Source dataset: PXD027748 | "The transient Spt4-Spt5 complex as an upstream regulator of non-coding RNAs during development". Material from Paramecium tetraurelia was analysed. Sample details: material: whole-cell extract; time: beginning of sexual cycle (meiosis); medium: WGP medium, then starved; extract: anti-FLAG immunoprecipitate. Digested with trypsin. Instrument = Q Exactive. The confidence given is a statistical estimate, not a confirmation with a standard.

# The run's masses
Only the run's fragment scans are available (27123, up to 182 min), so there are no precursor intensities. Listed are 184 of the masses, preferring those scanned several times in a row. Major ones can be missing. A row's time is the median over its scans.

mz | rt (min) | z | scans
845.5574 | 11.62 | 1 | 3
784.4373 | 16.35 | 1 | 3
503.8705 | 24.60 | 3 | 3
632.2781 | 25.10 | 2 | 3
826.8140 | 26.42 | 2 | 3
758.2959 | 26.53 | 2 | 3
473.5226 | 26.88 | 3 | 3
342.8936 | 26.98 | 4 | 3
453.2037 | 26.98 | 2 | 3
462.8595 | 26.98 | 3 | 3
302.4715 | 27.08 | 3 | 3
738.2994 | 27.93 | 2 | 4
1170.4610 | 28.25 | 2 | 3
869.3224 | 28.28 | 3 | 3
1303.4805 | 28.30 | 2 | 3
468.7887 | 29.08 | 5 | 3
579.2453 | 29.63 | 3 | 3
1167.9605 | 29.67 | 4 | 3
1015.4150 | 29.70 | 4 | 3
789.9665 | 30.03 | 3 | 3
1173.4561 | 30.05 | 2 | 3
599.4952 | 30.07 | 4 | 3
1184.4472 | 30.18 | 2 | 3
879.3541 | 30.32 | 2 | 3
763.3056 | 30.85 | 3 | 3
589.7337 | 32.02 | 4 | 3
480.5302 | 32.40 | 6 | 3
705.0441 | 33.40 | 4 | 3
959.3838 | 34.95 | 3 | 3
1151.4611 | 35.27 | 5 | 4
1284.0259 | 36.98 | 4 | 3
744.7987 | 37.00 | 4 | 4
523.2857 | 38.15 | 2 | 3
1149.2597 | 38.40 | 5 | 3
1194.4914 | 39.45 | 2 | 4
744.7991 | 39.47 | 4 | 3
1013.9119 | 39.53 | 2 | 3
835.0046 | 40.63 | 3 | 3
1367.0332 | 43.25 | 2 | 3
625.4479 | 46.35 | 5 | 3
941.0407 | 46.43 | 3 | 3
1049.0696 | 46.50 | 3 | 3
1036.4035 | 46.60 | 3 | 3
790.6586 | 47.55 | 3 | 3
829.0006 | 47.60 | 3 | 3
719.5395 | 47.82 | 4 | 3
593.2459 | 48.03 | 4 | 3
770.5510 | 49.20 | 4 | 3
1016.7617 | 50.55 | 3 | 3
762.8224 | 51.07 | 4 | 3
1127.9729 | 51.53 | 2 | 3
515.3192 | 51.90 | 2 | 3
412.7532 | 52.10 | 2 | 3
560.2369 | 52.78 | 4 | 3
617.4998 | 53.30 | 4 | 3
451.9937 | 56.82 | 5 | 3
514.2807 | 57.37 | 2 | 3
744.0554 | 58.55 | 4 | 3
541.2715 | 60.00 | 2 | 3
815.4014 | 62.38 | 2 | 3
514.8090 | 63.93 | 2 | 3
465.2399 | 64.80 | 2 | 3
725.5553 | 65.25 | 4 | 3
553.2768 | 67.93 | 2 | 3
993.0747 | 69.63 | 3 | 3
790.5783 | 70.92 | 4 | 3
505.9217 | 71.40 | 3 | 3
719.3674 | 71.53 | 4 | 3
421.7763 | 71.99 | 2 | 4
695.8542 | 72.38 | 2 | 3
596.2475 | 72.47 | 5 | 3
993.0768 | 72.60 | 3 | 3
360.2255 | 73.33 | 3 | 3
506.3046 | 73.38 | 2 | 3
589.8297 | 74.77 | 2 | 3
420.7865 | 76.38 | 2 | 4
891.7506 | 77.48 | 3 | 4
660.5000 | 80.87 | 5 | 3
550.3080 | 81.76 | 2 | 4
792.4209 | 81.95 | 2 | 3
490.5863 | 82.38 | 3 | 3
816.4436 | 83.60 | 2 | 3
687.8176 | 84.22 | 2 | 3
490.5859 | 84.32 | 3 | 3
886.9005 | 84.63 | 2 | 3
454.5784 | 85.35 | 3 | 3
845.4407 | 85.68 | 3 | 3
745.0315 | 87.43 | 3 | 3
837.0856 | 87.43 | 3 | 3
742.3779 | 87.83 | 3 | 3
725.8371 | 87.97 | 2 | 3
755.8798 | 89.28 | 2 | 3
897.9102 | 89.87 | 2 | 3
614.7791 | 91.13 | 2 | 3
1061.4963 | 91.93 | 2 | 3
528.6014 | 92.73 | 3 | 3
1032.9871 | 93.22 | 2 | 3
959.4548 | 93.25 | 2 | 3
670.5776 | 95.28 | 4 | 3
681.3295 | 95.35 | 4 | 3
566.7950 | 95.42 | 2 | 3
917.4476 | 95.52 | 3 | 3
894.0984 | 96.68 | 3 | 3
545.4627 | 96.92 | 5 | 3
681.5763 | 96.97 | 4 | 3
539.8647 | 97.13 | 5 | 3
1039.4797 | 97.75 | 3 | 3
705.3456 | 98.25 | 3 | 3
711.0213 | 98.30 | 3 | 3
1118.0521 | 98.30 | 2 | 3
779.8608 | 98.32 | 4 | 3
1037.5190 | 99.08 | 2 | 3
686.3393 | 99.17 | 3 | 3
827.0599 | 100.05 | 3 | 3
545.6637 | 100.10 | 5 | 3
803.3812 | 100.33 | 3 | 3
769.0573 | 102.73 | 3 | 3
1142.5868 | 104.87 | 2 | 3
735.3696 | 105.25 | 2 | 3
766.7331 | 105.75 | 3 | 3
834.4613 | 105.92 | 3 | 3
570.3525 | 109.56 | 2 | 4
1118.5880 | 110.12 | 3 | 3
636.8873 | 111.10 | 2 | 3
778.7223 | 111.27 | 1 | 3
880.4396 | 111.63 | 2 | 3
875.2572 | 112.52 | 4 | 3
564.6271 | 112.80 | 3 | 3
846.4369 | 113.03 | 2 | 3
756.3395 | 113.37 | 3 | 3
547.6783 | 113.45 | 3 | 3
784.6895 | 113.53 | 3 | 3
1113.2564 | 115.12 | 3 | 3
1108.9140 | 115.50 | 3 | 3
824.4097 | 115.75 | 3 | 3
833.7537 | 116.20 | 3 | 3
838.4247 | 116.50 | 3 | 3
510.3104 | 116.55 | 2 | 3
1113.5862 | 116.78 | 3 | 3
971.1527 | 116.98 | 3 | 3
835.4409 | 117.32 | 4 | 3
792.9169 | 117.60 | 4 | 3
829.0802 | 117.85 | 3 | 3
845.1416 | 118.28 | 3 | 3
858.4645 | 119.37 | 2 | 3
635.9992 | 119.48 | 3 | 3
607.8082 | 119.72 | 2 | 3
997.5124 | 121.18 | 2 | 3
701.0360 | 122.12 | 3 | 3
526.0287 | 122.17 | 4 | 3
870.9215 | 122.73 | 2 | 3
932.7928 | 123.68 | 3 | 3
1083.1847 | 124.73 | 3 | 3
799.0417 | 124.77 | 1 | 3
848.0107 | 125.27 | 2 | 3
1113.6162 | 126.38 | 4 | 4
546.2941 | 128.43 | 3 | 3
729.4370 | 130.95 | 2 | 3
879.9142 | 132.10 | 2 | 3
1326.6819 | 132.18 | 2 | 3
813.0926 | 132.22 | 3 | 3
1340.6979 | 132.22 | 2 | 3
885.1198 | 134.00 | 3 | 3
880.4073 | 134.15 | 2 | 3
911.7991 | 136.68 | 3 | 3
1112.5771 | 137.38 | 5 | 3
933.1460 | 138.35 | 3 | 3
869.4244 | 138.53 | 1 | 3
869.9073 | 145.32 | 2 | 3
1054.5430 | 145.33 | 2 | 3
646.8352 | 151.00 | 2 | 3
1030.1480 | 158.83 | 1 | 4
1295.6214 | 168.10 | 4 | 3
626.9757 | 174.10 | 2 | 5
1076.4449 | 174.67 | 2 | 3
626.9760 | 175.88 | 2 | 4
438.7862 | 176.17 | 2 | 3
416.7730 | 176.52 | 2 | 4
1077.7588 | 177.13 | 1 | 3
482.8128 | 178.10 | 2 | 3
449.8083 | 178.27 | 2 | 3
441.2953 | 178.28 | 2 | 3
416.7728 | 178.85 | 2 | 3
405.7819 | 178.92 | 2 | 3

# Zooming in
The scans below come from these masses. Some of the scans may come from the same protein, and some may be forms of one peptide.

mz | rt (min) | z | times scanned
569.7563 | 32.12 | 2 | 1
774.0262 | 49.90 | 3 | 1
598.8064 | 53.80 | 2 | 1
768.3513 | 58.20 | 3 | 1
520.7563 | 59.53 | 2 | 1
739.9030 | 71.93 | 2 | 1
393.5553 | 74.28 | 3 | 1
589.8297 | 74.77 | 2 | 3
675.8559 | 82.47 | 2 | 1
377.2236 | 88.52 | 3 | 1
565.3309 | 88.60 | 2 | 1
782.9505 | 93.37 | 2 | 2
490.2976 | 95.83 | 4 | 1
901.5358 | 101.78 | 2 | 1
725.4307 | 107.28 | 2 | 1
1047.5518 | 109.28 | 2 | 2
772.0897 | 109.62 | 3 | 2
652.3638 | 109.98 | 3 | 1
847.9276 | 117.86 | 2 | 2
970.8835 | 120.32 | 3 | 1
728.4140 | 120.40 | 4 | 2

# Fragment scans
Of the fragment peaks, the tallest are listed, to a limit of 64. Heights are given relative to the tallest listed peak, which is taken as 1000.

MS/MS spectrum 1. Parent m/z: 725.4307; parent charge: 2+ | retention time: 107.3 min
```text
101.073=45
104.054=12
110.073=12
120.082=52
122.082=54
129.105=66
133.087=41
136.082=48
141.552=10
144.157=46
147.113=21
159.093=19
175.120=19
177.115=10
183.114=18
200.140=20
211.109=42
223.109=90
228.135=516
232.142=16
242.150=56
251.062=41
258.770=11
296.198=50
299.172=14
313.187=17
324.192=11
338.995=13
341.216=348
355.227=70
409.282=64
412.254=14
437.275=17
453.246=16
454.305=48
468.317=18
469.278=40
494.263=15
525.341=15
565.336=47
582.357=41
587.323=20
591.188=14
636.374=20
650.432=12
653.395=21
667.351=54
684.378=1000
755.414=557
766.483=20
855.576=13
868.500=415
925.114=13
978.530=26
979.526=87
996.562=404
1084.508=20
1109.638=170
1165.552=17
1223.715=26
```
Interpretation: LNLLQLAPGGQLGR
Reliability: very strong, 99%
From: Large ribosomal subunit protein uL4 (GSPATT00023827001, Q3SEA6)
Explained peaks:
175.120 y1+ +R
232.142 y2+ +G
587.323 y6+
684.378 y7+ +P
755.414 y8+ +A
868.500 y9+ +L
996.562 y10+ +Q
1109.638 y11+ +L
228.135 b2+ +LN
341.216 b3+ +L
454.305 b4+ +L
582.357 b5+ +Q
766.483 b7+ +LA
667.351 y7-NH3+
979.526 y10-NH3+
211.109 b2-NH3+
324.192 b3-NH3+
437.275 b4-NH3+
565.336 b5-NH3+
200.140 a2+
242.150 int LQ
299.172 int GQL
313.187 int QLA
453.246 int PGGQL
468.317 int LLQL
469.278 int NLLQ
101.073 immonium Q

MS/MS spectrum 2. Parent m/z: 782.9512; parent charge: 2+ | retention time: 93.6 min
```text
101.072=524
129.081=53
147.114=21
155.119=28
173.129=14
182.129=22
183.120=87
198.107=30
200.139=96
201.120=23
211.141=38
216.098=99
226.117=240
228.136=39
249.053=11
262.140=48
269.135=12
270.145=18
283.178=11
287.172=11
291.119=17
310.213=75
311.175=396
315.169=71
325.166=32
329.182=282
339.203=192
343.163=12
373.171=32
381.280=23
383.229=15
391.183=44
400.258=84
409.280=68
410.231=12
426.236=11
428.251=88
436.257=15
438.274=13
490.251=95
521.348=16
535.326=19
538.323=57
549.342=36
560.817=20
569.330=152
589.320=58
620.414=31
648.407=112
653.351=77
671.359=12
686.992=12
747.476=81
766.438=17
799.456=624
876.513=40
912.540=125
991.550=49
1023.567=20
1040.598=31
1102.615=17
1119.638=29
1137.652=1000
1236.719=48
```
Interpretation: ISQVPQIPLVVEDK
Reliability: very strong, 99%
From: Large ribosomal subunit protein uL4 (GSPATT00023827001, Q3SEA6)
Explained peaks:
147.114 y1+ +K
262.140 y2+ +D
391.183 y3+ +E
490.251 y4+ +V
589.320 y5+ +V
799.456 y7+ +PL
912.540 y8+ +I
1040.598 y9+ +Q
1137.652 y10+ +P
569.330 y10++
1236.719 y11+ +V
329.182 b3+ +ISQ
428.251 b4+ +V
766.438 b7+ +PQI
373.171 y3-H2O+
1023.567 y9-NH3+
1119.638 y10-H2O+
560.817 y10-NH3++
311.175 b3-H2O+
173.129 a2+
400.258 a4+
200.139 int QV-CO
216.098 int SQ
226.117 int PQ
228.136 int QV
310.213 int PLV
315.169 int SQV
339.203 int PQI
409.280 int PLVV
436.257 int PQIP
438.274 int VPQI
538.323 int PLVVE
549.342 int PQIPL
648.407 int PQIPLV
653.351 int PLVVED
101.072 immonium Q

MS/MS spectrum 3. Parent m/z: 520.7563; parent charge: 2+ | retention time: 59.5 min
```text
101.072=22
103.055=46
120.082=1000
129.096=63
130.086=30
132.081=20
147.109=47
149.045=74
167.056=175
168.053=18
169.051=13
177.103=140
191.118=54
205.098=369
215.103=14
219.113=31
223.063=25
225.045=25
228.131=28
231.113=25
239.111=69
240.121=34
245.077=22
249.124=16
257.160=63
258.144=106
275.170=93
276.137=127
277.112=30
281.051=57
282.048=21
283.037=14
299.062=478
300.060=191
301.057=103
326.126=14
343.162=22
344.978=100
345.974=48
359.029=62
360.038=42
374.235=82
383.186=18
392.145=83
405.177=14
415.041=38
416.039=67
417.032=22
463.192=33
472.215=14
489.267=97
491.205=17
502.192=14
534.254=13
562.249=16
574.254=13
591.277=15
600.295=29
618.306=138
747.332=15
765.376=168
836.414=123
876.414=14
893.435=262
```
Interpretation: FGAFEDVQK
Reliability: very strong, 99%
From: Large ribosomal subunit protein uL4 (GSPATT00023827001, Q3SEA6)
Explained peaks:
275.170 y2+ +QK
374.235 y3+ +V
489.267 y4+ +D
618.306 y5+ +E
765.376 y6+ +F
383.186 y6++
836.414 y7+ +A
893.435 y8+ +G
205.098 b2+ +FG
276.137 b3+ +A
130.086 y1-NH3+
257.160 y2-H2O+
258.144 y2-NH3+
600.295 y5-H2O+
876.414 y8-NH3+
177.103 a2+
191.118 int AF-CO
215.103 int DV
219.113 int AF
245.077 int ED
343.162 int DVQ
392.145 int FED
405.177 int GAFE
101.072 immonium Q
120.082 immonium F

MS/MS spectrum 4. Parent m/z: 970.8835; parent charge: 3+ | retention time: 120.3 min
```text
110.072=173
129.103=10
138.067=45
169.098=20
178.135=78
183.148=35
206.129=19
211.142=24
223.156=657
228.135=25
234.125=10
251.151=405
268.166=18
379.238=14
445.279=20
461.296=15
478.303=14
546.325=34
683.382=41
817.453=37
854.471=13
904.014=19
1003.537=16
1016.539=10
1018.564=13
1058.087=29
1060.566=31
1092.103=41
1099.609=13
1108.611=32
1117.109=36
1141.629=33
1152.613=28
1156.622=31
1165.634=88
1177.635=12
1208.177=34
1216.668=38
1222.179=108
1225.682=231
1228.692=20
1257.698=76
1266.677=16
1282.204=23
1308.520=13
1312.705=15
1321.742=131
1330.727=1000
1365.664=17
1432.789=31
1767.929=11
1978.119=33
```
Interpretation: HIPLPAVFQTPIRPDIVSFVHTNIAK
Reliability: strong, 90%
From: Large ribosomal subunit protein uL4 (GSPATT00023827001, Q3SEA6)
Explained peaks:
445.279 y4+
546.325 y5+ +T
683.382 y6+ +H
1016.539 y9+ +SFV
1228.692 y11+ +IV
904.014 y16++
1018.564 y18++ +QT
1092.103 y19++ +F
1141.629 y20++ +V
1225.682 y22++ +PA
1282.204 y23++ +L
1330.727 y24++ +P
251.151 b2+ +HI
461.296 b4+ +PL
129.103 y1-H2O+
1216.668 y22-H2O++
1321.742 y24-H2O++
223.156 a2+
169.098 int PA
183.148 int IP-CO
211.142 int IP
228.135 int NI
268.166 int PAV
478.303 int PLPAV
110.072 immonium H

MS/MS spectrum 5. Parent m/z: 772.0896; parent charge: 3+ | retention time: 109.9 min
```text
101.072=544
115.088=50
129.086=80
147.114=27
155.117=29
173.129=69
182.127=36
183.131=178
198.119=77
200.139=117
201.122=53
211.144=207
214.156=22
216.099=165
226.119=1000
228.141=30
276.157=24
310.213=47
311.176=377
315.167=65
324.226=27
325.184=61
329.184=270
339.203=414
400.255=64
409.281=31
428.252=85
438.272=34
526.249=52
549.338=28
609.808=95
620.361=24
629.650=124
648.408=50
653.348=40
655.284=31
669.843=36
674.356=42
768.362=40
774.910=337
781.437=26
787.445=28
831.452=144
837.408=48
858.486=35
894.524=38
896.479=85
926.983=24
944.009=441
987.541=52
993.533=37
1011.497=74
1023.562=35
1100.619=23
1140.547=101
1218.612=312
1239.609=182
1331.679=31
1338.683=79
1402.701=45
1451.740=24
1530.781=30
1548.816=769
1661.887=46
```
Relative to scan 2, the neutral mass is about 749.36 Da heavier. Recurring here: scan 2's b3+, b4+ and y1+. Moved by the same mass: that scan's y2+ to 1011.497 (y8+ here), y3+ to 1140.547 (y9+ here), y4+ to 1239.609 (y10+ here), y5+ to 1338.683 (y11+ here), y7+ to 1548.816 (y13+ here).
Interpretation: ISQVPQIPLVVEDKIESYEK
Reliability: very strong, 99%
From: Large ribosomal subunit protein uL4 (GSPATT00023827001, Q3SEA6)
Explained peaks:
147.114 y1+ +K
276.157 y2+ +E
526.249 y4+ +SY
655.284 y5+ +E
896.479 y7+ +KI
1011.497 y8+ +D
1140.547 y9+ +E
1239.609 y10+ +V
1338.683 y11+ +V
669.843 y11++
1451.740 y12+ +L
1548.816 y13+ +P
774.910 y13++
1661.887 y14+ +I
831.452 y14++
944.009 y16++ +PQ
993.533 y17++ +V
201.122 b2+ +IS
329.184 b3+ +Q
428.252 b4+ +V
1530.781 y13-H2O+
311.176 b3-H2O+
173.129 a2+
400.255 a4+
211.144 int IP
216.099 int SQ
226.119 int PQ
310.213 int PLV
315.167 int SQV
324.226 int IPL
339.203 int PQI
409.281 int PLVV
438.272 int VPQI
549.338 int PQIPL
648.408 int PQIPLV
653.348 int PLVVED
101.072 immonium Q

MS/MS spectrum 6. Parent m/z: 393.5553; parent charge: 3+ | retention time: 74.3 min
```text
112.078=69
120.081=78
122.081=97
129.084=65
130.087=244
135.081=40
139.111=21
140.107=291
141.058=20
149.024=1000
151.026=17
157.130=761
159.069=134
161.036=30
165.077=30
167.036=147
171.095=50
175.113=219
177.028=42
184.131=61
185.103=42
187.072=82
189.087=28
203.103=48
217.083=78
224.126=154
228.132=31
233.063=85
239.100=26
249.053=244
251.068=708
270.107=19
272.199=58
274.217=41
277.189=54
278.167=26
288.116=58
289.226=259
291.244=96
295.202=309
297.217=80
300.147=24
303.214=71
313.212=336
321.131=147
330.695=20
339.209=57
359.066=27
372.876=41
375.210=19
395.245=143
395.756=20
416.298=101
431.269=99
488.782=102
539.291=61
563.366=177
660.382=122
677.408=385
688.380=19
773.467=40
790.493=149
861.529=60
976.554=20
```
Interpretation: TTDALNFLKR
Reliability: very strong, 99%
From: Large ribosomal subunit protein uL4 (GSPATT00023827001, Q3SEA6)
Explained peaks:
303.214 y2+ +KR
416.298 y3+ +L
563.366 y4+ +F
677.408 y5+ +N
339.209 y5++
790.493 y6+ +L
861.529 y7+ +A
431.269 y7++
976.554 y8+ +D
488.782 y8++
203.103 b2+ +TT
660.382 y5-NH3+
330.695 y5-NH3++
773.467 y6-NH3+
120.081 immonium F

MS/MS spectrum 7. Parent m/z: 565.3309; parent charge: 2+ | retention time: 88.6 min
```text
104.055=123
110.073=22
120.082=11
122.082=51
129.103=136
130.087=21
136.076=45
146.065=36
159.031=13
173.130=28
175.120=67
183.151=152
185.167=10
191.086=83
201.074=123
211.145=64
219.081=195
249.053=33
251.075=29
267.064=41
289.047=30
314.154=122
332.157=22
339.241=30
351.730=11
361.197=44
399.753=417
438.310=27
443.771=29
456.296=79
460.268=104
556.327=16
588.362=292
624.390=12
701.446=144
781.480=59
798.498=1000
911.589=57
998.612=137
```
Interpretation: MSLPIKVWR
Reliability: very strong, 99%
From: Large ribosomal subunit protein uL4 (GSPATT00023827001, Q3SEA6)
Explained peaks:
175.120 y1+ +R
361.197 y2+ +W
460.268 y3+ +V
588.362 y4+ +K
701.446 y5+ +I
798.498 y6+ +P
399.753 y6++
911.589 y7+ +L
456.296 y7++
998.612 y8+ +S
219.081 b2+ +MS
781.480 y6-NH3+
314.154 b3-H2O+
191.086 a2+
556.327 prec-H2O++
183.151 int LP-CO
211.145 int LP
339.241 int PIK
438.310 int PIKV
624.390 int PIKVW
104.055 immonium M

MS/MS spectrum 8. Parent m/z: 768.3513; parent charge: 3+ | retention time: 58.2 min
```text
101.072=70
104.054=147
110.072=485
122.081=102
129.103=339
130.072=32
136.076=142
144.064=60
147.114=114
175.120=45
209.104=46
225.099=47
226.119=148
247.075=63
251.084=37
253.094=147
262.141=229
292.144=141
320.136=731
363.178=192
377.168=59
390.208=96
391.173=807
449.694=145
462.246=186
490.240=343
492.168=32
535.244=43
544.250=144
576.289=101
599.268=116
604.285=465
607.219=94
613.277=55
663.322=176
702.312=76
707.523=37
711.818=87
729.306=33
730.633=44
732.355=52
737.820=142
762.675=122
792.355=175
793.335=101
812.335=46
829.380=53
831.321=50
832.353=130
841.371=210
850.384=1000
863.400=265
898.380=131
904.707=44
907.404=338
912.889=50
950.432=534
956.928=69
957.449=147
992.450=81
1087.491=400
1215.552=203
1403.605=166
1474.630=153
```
Interpretation: (-17.03)-QAHAVNPQAGMQHSAESWGTGR
Reliability: very strong, 99%
From: Large ribosomal subunit protein uL4 (GSPATT00023827001, Q3SEA6)
Explained peaks:
175.120 y1+ +R
390.208 y4+ +GTG
576.289 y5+ +W
663.322 y6+ +S
792.355 y7+ +E
863.400 y8+ +A
950.432 y9+ +S
1087.491 y10+ +H
544.250 y10++
1215.552 y11+ +Q
1403.605 y13+ +GM
702.312 y13++
1474.630 y14+ +A
737.820 y14++
850.384 y16++ +PQ
907.404 y17++ +N
956.928 y18++ +V
992.450 y19++ +A
320.136 b3+ +(-17.03)-QAH
391.173 b4+ +A
490.240 b5+ +V
604.285 b6+ +N
957.449 b10+
535.244 y10-H2O++
599.268 y11-H2O++
729.306 y14-NH3++
793.335 y15-NH3++
841.371 y16-H2O++
711.818 b14-H2O++
292.144 a3+
363.178 a4+
462.246 a5+
762.675 prec-NH3+++
209.104 int AH
225.099 int HS
226.119 int PQ
613.277 int PQAGMQ
101.072 immonium Q
104.054 immonium M
110.072 immonium H

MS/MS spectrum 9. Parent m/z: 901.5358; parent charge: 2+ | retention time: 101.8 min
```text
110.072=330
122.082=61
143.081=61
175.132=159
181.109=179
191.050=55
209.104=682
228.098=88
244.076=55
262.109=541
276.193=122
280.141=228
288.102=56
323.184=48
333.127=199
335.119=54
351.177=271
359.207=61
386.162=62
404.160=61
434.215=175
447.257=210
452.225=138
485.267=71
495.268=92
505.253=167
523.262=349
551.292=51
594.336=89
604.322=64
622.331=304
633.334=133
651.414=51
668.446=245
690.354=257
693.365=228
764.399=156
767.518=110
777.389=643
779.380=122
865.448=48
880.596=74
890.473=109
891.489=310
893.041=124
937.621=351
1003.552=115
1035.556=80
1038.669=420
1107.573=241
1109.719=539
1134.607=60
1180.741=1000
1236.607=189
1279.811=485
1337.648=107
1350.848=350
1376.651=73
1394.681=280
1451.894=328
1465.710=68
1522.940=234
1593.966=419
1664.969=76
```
Interpretation: HAAATAVAATGIVPLVLAR
Reliability: very strong, 99%
From: Large ribosomal subunit protein uL4 (GSPATT00023827001, Q3SEA6)
Explained peaks:
668.446 y6+
767.518 y7+ +V
880.596 y8+ +I
937.621 y9+ +G
1038.669 y10+ +T
1180.741 y12+ +AA
1279.811 y13+ +V
1350.848 y14+ +A
1451.894 y15+ +T
1522.940 y16+ +A
1593.966 y17+ +A
209.104 b2+ +HA
280.141 b3+ +A
351.177 b4+ +A
452.225 b5+ +T
523.262 b6+ +A
622.331 b7+ +V
693.365 b8+ +A
764.399 b9+ +A
865.448 b10+ +T
1035.556 b12+ +GI
651.414 y6-NH3+
434.215 b5-H2O+
505.253 b6-H2O+
604.322 b7-H2O+
181.109 a2+
323.184 a4+
495.268 a6+
594.336 a7+
143.081 int AA
110.072 immonium H

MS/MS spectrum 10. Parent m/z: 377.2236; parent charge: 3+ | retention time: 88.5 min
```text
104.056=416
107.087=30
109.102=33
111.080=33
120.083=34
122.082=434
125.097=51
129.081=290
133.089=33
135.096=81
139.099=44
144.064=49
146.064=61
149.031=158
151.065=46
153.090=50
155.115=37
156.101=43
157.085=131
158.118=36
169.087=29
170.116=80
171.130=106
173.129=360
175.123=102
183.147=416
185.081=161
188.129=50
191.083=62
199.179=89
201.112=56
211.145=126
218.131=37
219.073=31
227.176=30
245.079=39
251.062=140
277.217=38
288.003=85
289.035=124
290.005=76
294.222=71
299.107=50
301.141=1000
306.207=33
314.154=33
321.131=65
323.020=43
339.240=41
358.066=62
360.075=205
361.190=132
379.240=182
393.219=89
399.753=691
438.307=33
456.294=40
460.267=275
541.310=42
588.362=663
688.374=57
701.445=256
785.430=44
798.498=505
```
The same neutral mass as scan 7, at another charge and at about the same time. Shared peaks include that scan's y3+, y4+, y5+, y6+, y6++ and y7++.
Interpretation: MSLPIKVWR
Reliability: very strong, 99%
From: Large ribosomal subunit protein uL4 (GSPATT00023827001, Q3SEA6)
Explained peaks:
460.267 y3+ +VWR
588.362 y4+ +K
701.445 y5+ +I
798.498 y6+ +P
399.753 y6++
456.294 y7++ +L
314.154 b3-H2O+
191.083 a2+
339.240 int PIK
438.307 int PIKV

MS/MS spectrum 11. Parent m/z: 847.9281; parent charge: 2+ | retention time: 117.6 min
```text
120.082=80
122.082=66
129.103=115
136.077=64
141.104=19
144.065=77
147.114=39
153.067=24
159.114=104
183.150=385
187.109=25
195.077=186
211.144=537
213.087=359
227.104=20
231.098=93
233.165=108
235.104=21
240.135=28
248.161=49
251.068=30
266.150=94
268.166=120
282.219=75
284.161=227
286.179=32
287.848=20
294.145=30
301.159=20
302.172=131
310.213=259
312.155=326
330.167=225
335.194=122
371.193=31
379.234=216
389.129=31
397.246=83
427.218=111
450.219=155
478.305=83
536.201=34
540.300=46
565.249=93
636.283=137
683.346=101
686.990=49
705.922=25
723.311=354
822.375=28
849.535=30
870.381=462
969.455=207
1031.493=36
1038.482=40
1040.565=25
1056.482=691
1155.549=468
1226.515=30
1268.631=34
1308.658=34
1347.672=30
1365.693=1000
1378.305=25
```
Interpretation: (+42.01)-TSVPLVSVFSADDSTK
Reliability: very strong, 99%
From: Large ribosomal subunit protein uL4 (GSPATT00023827001, Q3SEA6)
Explained peaks:
147.114 y1+ +K
248.161 y2+ +T
335.194 y3+ +S
450.219 y4+ +D
565.249 y5+ +D
636.283 y6+ +A
723.311 y7+ +S
870.381 y8+ +F
969.455 y9+ +V
1056.482 y10+ +S
1155.549 y11+ +V
1268.631 y12+ +L
1365.693 y13+ +P
683.346 y13++
144.065 b1+ +(+42.01)-T
231.098 b2+ +S
330.167 b3+ +V
427.218 b4+ +P
540.300 b5+ +L
129.103 y1-H2O+
1038.482 y10-H2O+
1347.672 y13-H2O+
213.087 b2-H2O+
312.155 b3-H2O+
302.172 a3+
159.114 int SV-CO
183.150 int PL-CO
187.109 int SV
211.144 int PL
266.150 int SVP-H2O
284.161 int SVP
310.213 int VPL
389.129 int SADD
397.246 int SVPL
120.082 immonium F

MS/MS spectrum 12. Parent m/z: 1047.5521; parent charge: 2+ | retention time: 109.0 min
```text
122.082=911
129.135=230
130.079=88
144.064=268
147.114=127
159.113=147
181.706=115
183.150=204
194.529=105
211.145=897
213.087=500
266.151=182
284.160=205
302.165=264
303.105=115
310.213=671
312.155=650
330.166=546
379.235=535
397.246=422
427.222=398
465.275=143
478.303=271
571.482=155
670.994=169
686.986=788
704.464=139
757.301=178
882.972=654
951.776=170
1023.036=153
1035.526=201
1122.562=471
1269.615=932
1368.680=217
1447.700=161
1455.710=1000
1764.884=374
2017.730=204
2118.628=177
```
Relative to scan 11, this peptide measures about 399.25 Da heavier. The peaks in common include that scan's b1+, b3+, b4+ and y1+. Shifted by that mass: scan 11's y6+ to 1035.526 (y10+ here), y7+ to 1122.562 (y11+ here), y8+ to 1269.615 (y12+ here), y9+ to 1368.680 (y13+ here), y10+ to 1455.710 (y14+ here).
Interpretation: (+42.01)-TSVPLVSVFSADDSTKVTAK
Reliability: very strong, 99%
From: Large ribosomal subunit protein uL4 (GSPATT00023827001, Q3SEA6)
Explained peaks:
147.114 y1+ +K
1035.526 y10+
1122.562 y11+ +S
1269.615 y12+ +F
1368.680 y13+ +V
1455.710 y14+ +S
882.972 y17++ +PLV
144.064 b1+ +(+42.01)-T
330.166 b3+ +SV
427.222 b4+ +P
1447.700 b14+
213.087 b2-H2O+
312.155 b3-H2O+
302.165 a3+
183.150 int PL-CO
211.145 int PL
266.151 int SVP-H2O
284.160 int SVP
310.213 int VPL
397.246 int SVPL

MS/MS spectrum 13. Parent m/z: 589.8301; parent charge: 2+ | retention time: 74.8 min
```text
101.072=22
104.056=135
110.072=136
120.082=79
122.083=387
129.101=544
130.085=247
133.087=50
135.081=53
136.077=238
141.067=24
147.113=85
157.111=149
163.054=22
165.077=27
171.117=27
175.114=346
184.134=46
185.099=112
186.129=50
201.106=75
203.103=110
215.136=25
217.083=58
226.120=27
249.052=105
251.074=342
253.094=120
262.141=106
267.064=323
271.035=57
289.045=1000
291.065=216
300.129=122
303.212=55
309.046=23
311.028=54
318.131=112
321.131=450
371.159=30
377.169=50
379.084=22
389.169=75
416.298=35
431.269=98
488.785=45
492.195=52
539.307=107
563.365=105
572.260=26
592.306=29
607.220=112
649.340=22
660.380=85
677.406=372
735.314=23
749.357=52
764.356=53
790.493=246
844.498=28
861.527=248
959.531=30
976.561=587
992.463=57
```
Same neutral mass as scan 6, at another charge and at about the same time. Shared peaks include that scan's y3+, y4+, y5+, y6+, y7+, y7++, y8+ and y8++.
Interpretation: TTDALNFLKR
Reliability: very strong, 99%
From: Large ribosomal subunit protein uL4 (GSPATT00023827001, Q3SEA6)
Explained peaks:
303.212 y2+ +KR
416.298 y3+ +L
563.365 y4+ +F
677.406 y5+ +N
790.493 y6+ +L
861.527 y7+ +A
431.269 y7++
976.561 y8+ +D
488.785 y8++
539.307 y9++ +T
203.103 b2+ +TT
318.131 b3+ +D
389.169 b4+ +A
660.380 y5-NH3+
844.498 y7-NH3+
959.531 y8-NH3+
371.159 b4-H2O+
120.082 immonium F

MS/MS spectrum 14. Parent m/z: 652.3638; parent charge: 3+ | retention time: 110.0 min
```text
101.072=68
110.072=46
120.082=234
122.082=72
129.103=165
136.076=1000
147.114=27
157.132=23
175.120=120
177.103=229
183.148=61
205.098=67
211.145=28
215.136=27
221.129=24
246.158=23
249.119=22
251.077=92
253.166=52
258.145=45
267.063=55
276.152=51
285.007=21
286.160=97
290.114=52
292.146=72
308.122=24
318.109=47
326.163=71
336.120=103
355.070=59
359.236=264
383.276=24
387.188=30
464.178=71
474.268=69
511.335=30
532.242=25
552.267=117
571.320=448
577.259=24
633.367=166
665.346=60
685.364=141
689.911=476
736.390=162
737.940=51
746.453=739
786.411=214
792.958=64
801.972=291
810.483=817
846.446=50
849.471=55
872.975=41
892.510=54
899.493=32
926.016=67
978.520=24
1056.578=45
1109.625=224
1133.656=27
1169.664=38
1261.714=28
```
Interpretation: DGYQLLRPLLTNPDLAR
Reliability: very strong, 99%
From: Large ribosomal subunit protein uL4 (GSPATT00023827001, Q3SEA6)
Explained peaks:
175.120 y1+ +R
246.158 y2+ +A
359.236 y3+ +L
474.268 y4+ +D
571.320 y5+ +P
286.160 y5++
685.364 y6+ +N
786.411 y7+ +T
899.493 y8+ +L
1109.625 y10+ +PL
633.367 y11++ +R
689.911 y12++ +L
746.453 y13++ +L
810.483 y14++ +Q
336.120 b3+ +DGY
464.178 b4+ +Q
577.259 b5+ +L
846.446 b7+ +LR
1056.578 b9+ +PL
1169.664 b10+ +L
737.940 y13-NH3++
801.972 y14-NH3++
318.109 b3-H2O+
308.122 a3+
183.148 int PL-CO
211.145 int PL
383.276 int LLR
511.335 int QLLR
101.072 immonium Q
136.076 immonium Y

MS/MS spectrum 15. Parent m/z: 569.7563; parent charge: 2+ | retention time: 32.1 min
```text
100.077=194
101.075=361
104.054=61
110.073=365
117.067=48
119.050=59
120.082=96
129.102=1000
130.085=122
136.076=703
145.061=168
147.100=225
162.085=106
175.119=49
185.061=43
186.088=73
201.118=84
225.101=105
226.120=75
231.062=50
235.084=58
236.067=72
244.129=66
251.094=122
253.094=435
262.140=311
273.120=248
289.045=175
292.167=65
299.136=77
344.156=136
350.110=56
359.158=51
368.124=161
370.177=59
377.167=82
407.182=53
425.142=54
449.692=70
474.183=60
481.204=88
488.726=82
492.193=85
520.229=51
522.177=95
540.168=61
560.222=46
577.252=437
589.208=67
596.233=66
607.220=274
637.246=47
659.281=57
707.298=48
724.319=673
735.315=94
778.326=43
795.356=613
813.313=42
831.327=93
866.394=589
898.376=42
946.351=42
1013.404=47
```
Interpretation: SGQAAFGNQCR
Reliability: very strong, 99%
From: Large ribosomal subunit protein uL4 (GSPATT00023827001, Q3SEA6)
Explained peaks:
175.119 y1+ +R
520.229 y4+ +NQC
577.252 y5+ +G
724.319 y6+ +F
795.356 y7+ +A
866.394 y8+ +A
145.061 b2+ +SG
273.120 b3+ +Q
344.156 b4+ +A
560.222 y5-NH3+
707.298 y6-NH3+
778.326 y7-NH3+
117.067 a2+
120.082 immonium F

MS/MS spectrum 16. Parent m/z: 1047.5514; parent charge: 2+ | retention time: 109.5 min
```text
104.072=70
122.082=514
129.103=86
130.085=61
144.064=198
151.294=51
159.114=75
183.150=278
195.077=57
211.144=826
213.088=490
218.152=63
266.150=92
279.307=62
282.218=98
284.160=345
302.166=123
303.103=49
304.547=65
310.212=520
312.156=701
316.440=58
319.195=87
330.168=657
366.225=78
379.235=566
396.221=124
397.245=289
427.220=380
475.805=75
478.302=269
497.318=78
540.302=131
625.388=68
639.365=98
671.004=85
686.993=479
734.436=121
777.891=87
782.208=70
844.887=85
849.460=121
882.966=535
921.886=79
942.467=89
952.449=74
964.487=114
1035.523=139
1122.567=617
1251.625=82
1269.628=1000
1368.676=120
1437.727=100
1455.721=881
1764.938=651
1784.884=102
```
The same precursor as scan 12. Recurring here: that scan's b3+, b4+, y10+, y11+, y12+, y13+, y14+ and y17++.
Interpretation: (+42.01)-TSVPLVSVFSADDSTKVTAK
Reliability: very strong, 99%
From: Large ribosomal subunit protein uL4 (GSPATT00023827001, Q3SEA6)
Explained peaks:
218.152 y2+ +AK
319.195 y3+ +T
734.436 y7+
849.460 y8+ +D
964.487 y9+ +D
1035.523 y10+ +A
1122.567 y11+ +S
1269.628 y12+ +F
1368.676 y13+ +V
1455.721 y14+ +S
777.891 y15++ +V
1764.938 y17+ +PL
882.966 y17++
144.064 b1+ +(+42.01)-T
330.168 b3+ +SV
427.220 b4+ +P
540.302 b5+ +L
639.365 b6+ +V
129.103 y1-H2O+
130.085 y1-NH3+
1251.625 y12-H2O+
1437.727 y14-H2O+
213.088 b2-H2O+
312.156 b3-H2O+
302.166 a3+
183.150 int PL-CO
211.144 int PL
266.150 int SVP-H2O
284.160 int SVP
310.212 int VPL
397.245 int SVPL

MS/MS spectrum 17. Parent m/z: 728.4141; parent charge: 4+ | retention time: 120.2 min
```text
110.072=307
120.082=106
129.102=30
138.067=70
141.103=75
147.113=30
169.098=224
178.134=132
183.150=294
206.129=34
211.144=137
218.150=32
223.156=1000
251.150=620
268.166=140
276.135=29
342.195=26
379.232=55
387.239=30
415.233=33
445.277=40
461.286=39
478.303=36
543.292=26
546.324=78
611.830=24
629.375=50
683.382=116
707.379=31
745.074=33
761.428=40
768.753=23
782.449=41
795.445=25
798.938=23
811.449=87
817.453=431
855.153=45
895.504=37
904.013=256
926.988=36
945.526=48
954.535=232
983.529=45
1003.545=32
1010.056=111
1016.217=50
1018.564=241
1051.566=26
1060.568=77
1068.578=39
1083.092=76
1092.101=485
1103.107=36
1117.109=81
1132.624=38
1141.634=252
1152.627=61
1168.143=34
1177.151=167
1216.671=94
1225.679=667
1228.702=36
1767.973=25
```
Same neutral mass as scan 4, in a different charge state and at about the same time. Recurring here: scan 4's y5+, y6+, y11+, y16++, y18++, y19++, y20++ and y22++.
Interpretation: HIPLPAVFQTPIRPDIVSFVHTNIAK
Reliability: very strong, 99%
From: Large ribosomal subunit protein uL4 (GSPATT00023827001, Q3SEA6)
Explained peaks:
147.113 y1+ +K
218.150 y2+ +A
445.277 y4+ +NI
546.324 y5+ +T
683.382 y6+ +H
342.195 y6++
782.449 y7+ +V
1228.702 y11+
798.938 y14++ +RPD
904.013 y16++ +PI
954.535 y17++ +T
1018.564 y18++ +Q
1092.101 y19++ +F
1141.634 y20++ +V
761.428 y20+++
1177.151 y21++ +A
1225.679 y22++ +P
817.453 y22+++
855.153 y23+++ +L
251.150 b2+ +HI
461.286 b4+ +PL
629.375 b6+ +PA
129.102 y1-H2O+
895.504 y16-NH3++
945.526 y17-H2O++
1010.056 y18-NH3++
1083.092 y19-H2O++
1132.624 y20-H2O++
1168.143 y21-H2O++
1216.671 y22-H2O++
223.156 a2+
141.103 int PA-CO
169.098 int PA
183.150 int IP-CO
211.144 int IP
268.166 int PAV
276.135 int FQ
379.232 int PLPA
415.233 int PAVF
478.303 int PLPAV
543.292 int PAVFQ
110.072 immonium H
120.082 immonium F

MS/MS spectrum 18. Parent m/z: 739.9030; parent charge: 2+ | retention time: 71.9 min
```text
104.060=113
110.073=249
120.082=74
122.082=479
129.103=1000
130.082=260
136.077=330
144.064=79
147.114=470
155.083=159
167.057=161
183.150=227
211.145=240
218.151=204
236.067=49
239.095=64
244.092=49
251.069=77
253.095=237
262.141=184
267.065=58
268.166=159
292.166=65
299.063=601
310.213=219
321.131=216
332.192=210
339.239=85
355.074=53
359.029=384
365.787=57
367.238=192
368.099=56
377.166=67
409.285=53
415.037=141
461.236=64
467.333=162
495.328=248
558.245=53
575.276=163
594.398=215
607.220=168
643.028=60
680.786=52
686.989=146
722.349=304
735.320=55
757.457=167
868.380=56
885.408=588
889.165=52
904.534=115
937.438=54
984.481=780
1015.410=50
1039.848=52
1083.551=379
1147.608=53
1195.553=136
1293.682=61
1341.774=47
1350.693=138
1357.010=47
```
Interpretation: KGPLVVYFNENAK
Reliability: very strong, 99%
From: Large ribosomal subunit protein uL4 (GSPATT00023827001, Q3SEA6)
Explained peaks:
147.114 y1+ +K
218.151 y2+ +A
332.192 y3+ +N
461.236 y4+ +E
575.276 y5+ +N
722.349 y6+ +F
885.408 y7+ +Y
984.481 y8+ +V
1083.551 y9+ +V
1293.682 y11+ +PL
1350.693 y12+ +G
495.328 b5+
594.398 b6+ +V
757.457 b7+ +Y
904.534 b8+ +F
1147.608 b10+ +NE
129.103 y1-H2O+
558.245 y5-NH3+
868.380 y7-NH3+
467.333 a5+
268.166 int GPL
310.213 int PLV
120.082 immonium F
136.077 immonium Y

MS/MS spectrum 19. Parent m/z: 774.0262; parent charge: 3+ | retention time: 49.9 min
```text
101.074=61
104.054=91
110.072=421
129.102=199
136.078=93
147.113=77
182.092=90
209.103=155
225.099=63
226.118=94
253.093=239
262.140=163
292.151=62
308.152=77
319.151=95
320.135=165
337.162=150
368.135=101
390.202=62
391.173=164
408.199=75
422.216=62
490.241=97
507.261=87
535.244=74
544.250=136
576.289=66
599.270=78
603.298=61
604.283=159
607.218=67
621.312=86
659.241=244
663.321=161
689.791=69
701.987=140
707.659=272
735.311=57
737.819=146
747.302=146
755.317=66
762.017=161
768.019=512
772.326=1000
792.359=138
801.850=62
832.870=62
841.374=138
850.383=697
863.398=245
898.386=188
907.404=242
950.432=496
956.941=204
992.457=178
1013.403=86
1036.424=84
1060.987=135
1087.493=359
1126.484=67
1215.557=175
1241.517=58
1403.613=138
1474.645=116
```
Relative to scan 8, this peptide measures about 17.02 Da heavier. Shared peaks include that scan's y11+, y13+, y14+, y14++, y16++, y17++, y18++ and y19++. Moved by the same mass: scan 8's b3+ to 337.162, b4+ to 408.199, b5+ to 507.261, b6+ to 621.312.
Interpretation: QAHAVNPQAGMQHSAESWGTGR
Reliability: very strong, 99%
From: Large ribosomal subunit protein uL4 (GSPATT00023827001, Q3SEA6)
Explained peaks:
576.289 y5+
663.321 y6+ +S
792.359 y7+ +E
863.398 y8+ +A
950.432 y9+ +S
1087.493 y10+ +H
544.250 y10++
1215.557 y11+ +Q
1403.613 y13+ +GM
1474.645 y14+ +A
737.819 y14++
801.850 y15++ +Q
850.383 y16++ +P
907.404 y17++ +N
956.941 y18++ +V
992.457 y19++ +A
1060.987 y20++ +H
707.659 y20+++
337.162 b3+ +QAH
408.199 b4+ +A
507.261 b5+ +V
621.312 b6+ +N
535.244 y10-H2O++
599.270 y11-H2O++
841.374 y16-H2O++
182.092 b2-H2O+
319.151 b3-H2O+
320.135 b3-NH3+
391.173 b4-NH3+
490.241 b5-NH3+
603.298 b6-H2O+
604.283 b6-NH3+
768.019 prec-H2O+++
209.103 int AH
225.099 int HS
226.118 int PQ
422.216 int HAVN
104.054 immonium M
110.072 immonium H

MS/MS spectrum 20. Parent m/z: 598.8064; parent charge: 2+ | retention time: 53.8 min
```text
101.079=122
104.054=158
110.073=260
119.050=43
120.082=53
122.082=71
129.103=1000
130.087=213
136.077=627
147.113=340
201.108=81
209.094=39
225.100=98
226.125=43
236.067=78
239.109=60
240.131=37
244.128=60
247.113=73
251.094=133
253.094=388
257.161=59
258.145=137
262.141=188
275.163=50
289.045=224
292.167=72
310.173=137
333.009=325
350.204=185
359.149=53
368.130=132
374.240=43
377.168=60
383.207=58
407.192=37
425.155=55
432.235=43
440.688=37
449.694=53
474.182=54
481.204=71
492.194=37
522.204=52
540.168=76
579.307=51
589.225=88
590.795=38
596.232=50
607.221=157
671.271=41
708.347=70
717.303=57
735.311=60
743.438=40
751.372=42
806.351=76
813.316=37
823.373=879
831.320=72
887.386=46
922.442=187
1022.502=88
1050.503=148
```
Interpretation: RFGAFEDVQK
Reliability: very strong, 99%
From: Large ribosomal subunit protein uL4 (GSPATT00023827001, Q3SEA6)
Explained peaks:
147.113 y1+ +K
374.240 y3+ +VQ
432.235 b4+
579.307 b5+ +F
708.347 b6+ +E
823.373 b7+ +D
922.442 b8+ +V
1050.503 b9+ +Q
129.103 y1-H2O+
130.087 y1-NH3+
257.161 y2-H2O+
258.145 y2-NH3+
1022.502 y9-H2O+
806.351 b7-NH3+
120.082 immonium F

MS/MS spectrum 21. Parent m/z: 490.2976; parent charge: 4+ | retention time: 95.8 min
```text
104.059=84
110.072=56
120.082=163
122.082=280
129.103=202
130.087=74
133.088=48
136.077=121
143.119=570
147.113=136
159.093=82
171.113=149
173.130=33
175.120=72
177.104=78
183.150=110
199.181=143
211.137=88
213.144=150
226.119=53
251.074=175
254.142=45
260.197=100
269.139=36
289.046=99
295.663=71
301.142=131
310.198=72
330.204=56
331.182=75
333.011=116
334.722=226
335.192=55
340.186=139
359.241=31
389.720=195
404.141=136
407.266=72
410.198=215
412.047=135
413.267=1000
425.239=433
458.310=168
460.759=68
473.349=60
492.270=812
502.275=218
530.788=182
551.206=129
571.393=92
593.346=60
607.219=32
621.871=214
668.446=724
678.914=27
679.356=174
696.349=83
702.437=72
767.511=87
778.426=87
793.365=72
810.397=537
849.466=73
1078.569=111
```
Relative to scan 9, the neutral mass is about 156.10 Da heavier. The peaks in common include scan 9's y6+ and y7+. Shifted by that mass: that scan's b6+ to 679.356 (b7+ here), b7+ to 778.426 (b8+ here), b8+ to 849.466 (b9+ here).
Interpretation: RHAAATAVAATGIVPLVLAR
Reliability: very strong, 99%
From: Large ribosomal subunit protein uL4 (GSPATT00023827001, Q3SEA6)
Explained peaks:
175.120 y1+ +R
359.241 y3+ +LA
458.310 y4+ +V
571.393 y5+ +L
668.446 y6+ +P
334.722 y6++
767.511 y7+ +V
254.142 b5++
679.356 b7+ +TA
340.186 b7++
778.426 b8+ +V
389.720 b8++
849.466 b9+ +A
425.239 b9++
460.759 b10++ +A
1078.569 b12+ +TG
295.663 b6-H2O++
331.182 b7-H2O++
502.275 b11-H2O++
530.788 b12-H2O++
110.072 immonium H
Probable second peptide in the scan: AVNCWFIK, charge 2, m/z 490.75; its peaks: y1+ 147.113, b2+ 171.113, y2+ 260.197, y3+ 407.266, y4+ 593.346, y5+ 696.349, y6+ 810.397

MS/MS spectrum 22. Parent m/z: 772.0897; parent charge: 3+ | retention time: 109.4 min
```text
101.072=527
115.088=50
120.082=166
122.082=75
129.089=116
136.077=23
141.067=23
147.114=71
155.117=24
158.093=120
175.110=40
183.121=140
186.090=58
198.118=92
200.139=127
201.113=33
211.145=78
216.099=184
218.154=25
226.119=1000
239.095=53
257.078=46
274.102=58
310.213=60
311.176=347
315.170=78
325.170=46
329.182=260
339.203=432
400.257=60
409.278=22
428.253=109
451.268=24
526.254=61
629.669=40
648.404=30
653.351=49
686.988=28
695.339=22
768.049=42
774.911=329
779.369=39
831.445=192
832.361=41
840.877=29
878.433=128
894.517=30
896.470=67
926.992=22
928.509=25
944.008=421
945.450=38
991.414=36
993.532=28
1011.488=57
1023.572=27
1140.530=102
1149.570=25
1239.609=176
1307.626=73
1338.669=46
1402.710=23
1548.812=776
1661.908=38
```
The same precursor as scan 5. The peaks in common include that scan's y10+, y11+, y13+, y13++, y14+, y14++, y16++ and y17++.
Interpretation: ISQVPQIPLVVEDKIESYEK
Reliability: very strong, 99%
From: Large ribosomal subunit protein uL4 (GSPATT00023827001, Q3SEA6)
Explained peaks:
147.114 y1+ +K
526.254 y4+ +SYE
896.470 y7+ +KIE
1011.488 y8+ +D
1140.530 y9+ +E
1239.609 y10+ +V
1338.669 y11+ +V
1548.812 y13+ +PL
774.911 y13++
1661.908 y14+ +I
831.445 y14++
944.008 y16++ +PQ
993.532 y17++ +V
329.182 b3+ +ISQ
428.253 b4+ +V
653.351 b6+ +PQ
311.176 b3-H2O+
400.257 a4+
211.145 int IP
216.099 int SQ
226.119 int PQ
310.213 int PLV
339.203 int PQI
409.278 int PLVV
648.404 int PQIPLV
101.072 immonium Q
136.077 immonium Y

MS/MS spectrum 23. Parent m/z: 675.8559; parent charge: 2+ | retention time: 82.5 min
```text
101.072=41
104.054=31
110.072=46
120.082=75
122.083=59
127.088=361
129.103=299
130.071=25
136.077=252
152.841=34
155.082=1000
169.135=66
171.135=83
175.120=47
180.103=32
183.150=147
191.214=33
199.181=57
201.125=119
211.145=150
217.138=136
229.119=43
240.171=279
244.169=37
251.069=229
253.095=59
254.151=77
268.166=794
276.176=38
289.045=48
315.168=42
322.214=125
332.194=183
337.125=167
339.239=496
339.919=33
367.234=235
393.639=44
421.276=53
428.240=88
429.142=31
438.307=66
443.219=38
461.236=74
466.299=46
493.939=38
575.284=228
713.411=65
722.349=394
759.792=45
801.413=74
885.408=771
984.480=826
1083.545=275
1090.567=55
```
Against scan 18, the neutral mass is about 128.09 Da lighter. Shared peaks include scan 18's y3+, y4+, y5+, y6+, y7+, y8+ and y9+. Shifted by that mass: scan 18's b5+ to 367.234 (b4+ here), b6+ to 466.299 (b5+ here).
Interpretation: GPLVVYFNENAK
Reliability: very strong, 99%
From: Large ribosomal subunit protein uL4 (GSPATT00023827001, Q3SEA6)
Explained peaks:
332.194 y3+ +NAK
461.236 y4+ +E
575.284 y5+ +N
722.349 y6+ +F
885.408 y7+ +Y
984.480 y8+ +V
1083.545 y9+ +V
155.082 b2+ +GP
268.166 b3+ +L
367.234 b4+ +V
466.299 b5+ +V
129.103 y1-H2O+
201.125 y2-NH3+
315.168 y3-NH3+
127.088 a2+
240.171 a3+
339.239 a4+
438.307 a5+
183.150 int PL-CO
211.145 int PL
120.082 immonium F
136.077 immonium Y

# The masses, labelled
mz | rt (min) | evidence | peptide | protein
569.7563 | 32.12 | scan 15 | SGQAAFGNQCR | Large ribosomal subunit protein uL4 (Q3SEA6)
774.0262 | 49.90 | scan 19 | QAHAVNPQAGMQHSAESWGTGR | Large ribosomal subunit protein uL4 (Q3SEA6)
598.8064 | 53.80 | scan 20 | RFGAFEDVQK | Large ribosomal subunit protein uL4 (Q3SEA6)
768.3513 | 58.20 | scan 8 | (-17.03)-QAHAVNPQAGMQHSAESWGTGR | Large ribosomal subunit protein uL4 (Q3SEA6)
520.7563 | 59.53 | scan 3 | FGAFEDVQK | Large ribosomal subunit protein uL4 (Q3SEA6)
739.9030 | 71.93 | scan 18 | KGPLVVYFNENAK | Large ribosomal subunit protein uL4 (Q3SEA6)
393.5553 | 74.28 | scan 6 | TTDALNFLKR | Large ribosomal subunit protein uL4 (Q3SEA6)
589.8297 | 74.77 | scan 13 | TTDALNFLKR | Large ribosomal subunit protein uL4 (Q3SEA6)
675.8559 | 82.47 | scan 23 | GPLVVYFNENAK | Large ribosomal subunit protein uL4 (Q3SEA6)
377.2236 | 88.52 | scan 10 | MSLPIKVWR | Large ribosomal subunit protein uL4 (Q3SEA6)
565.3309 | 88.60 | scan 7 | MSLPIKVWR | Large ribosomal subunit protein uL4 (Q3SEA6)
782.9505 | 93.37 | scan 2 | ISQVPQIPLVVEDK | Large ribosomal subunit protein uL4 (Q3SEA6)
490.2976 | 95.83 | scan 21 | RHAAATAVAATGIVPLVLAR | Large ribosomal subunit protein uL4 (Q3SEA6)
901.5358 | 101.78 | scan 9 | HAAATAVAATGIVPLVLAR | Large ribosomal subunit protein uL4 (Q3SEA6)
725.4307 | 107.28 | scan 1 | LNLLQLAPGGQLGR | Large ribosomal subunit protein uL4 (Q3SEA6)
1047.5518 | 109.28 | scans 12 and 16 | (+42.01)-TSVPLVSVFSADDSTKVTAK | Large ribosomal subunit protein uL4 (Q3SEA6)
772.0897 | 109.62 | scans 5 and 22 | ISQVPQIPLVVEDKIESYEK | Large ribosomal subunit protein uL4 (Q3SEA6)
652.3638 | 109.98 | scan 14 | DGYQLLRPLLTNPDLAR | Large ribosomal subunit protein uL4 (Q3SEA6)
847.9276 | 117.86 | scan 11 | (+42.01)-TSVPLVSVFSADDSTK | Large ribosomal subunit protein uL4 (Q3SEA6)
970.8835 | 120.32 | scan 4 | HIPLPAVFQTPIRPDIVSFVHTNIAK | Large ribosomal subunit protein uL4 (Q3SEA6)
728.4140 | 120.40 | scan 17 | HIPLPAVFQTPIRPDIVSFVHTNIAK | Large ribosomal subunit protein uL4 (Q3SEA6)

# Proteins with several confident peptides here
- Scans 1, 2, 3, 4, 5, 6, 7, 8, 9, 10, 11, 12, 13, 14, 15, 16, 17, 18, 19, 20, 21, 22 and 23: 17 peptides of Large ribosomal subunit protein uL4 (GSPATT00023827001, Q3SEA6). These scans cover residues 2-47, 51-72, 88-98, 102-110, 122-141, 145-183, 206-218, 237-250 and 277-293 of its 406 residues.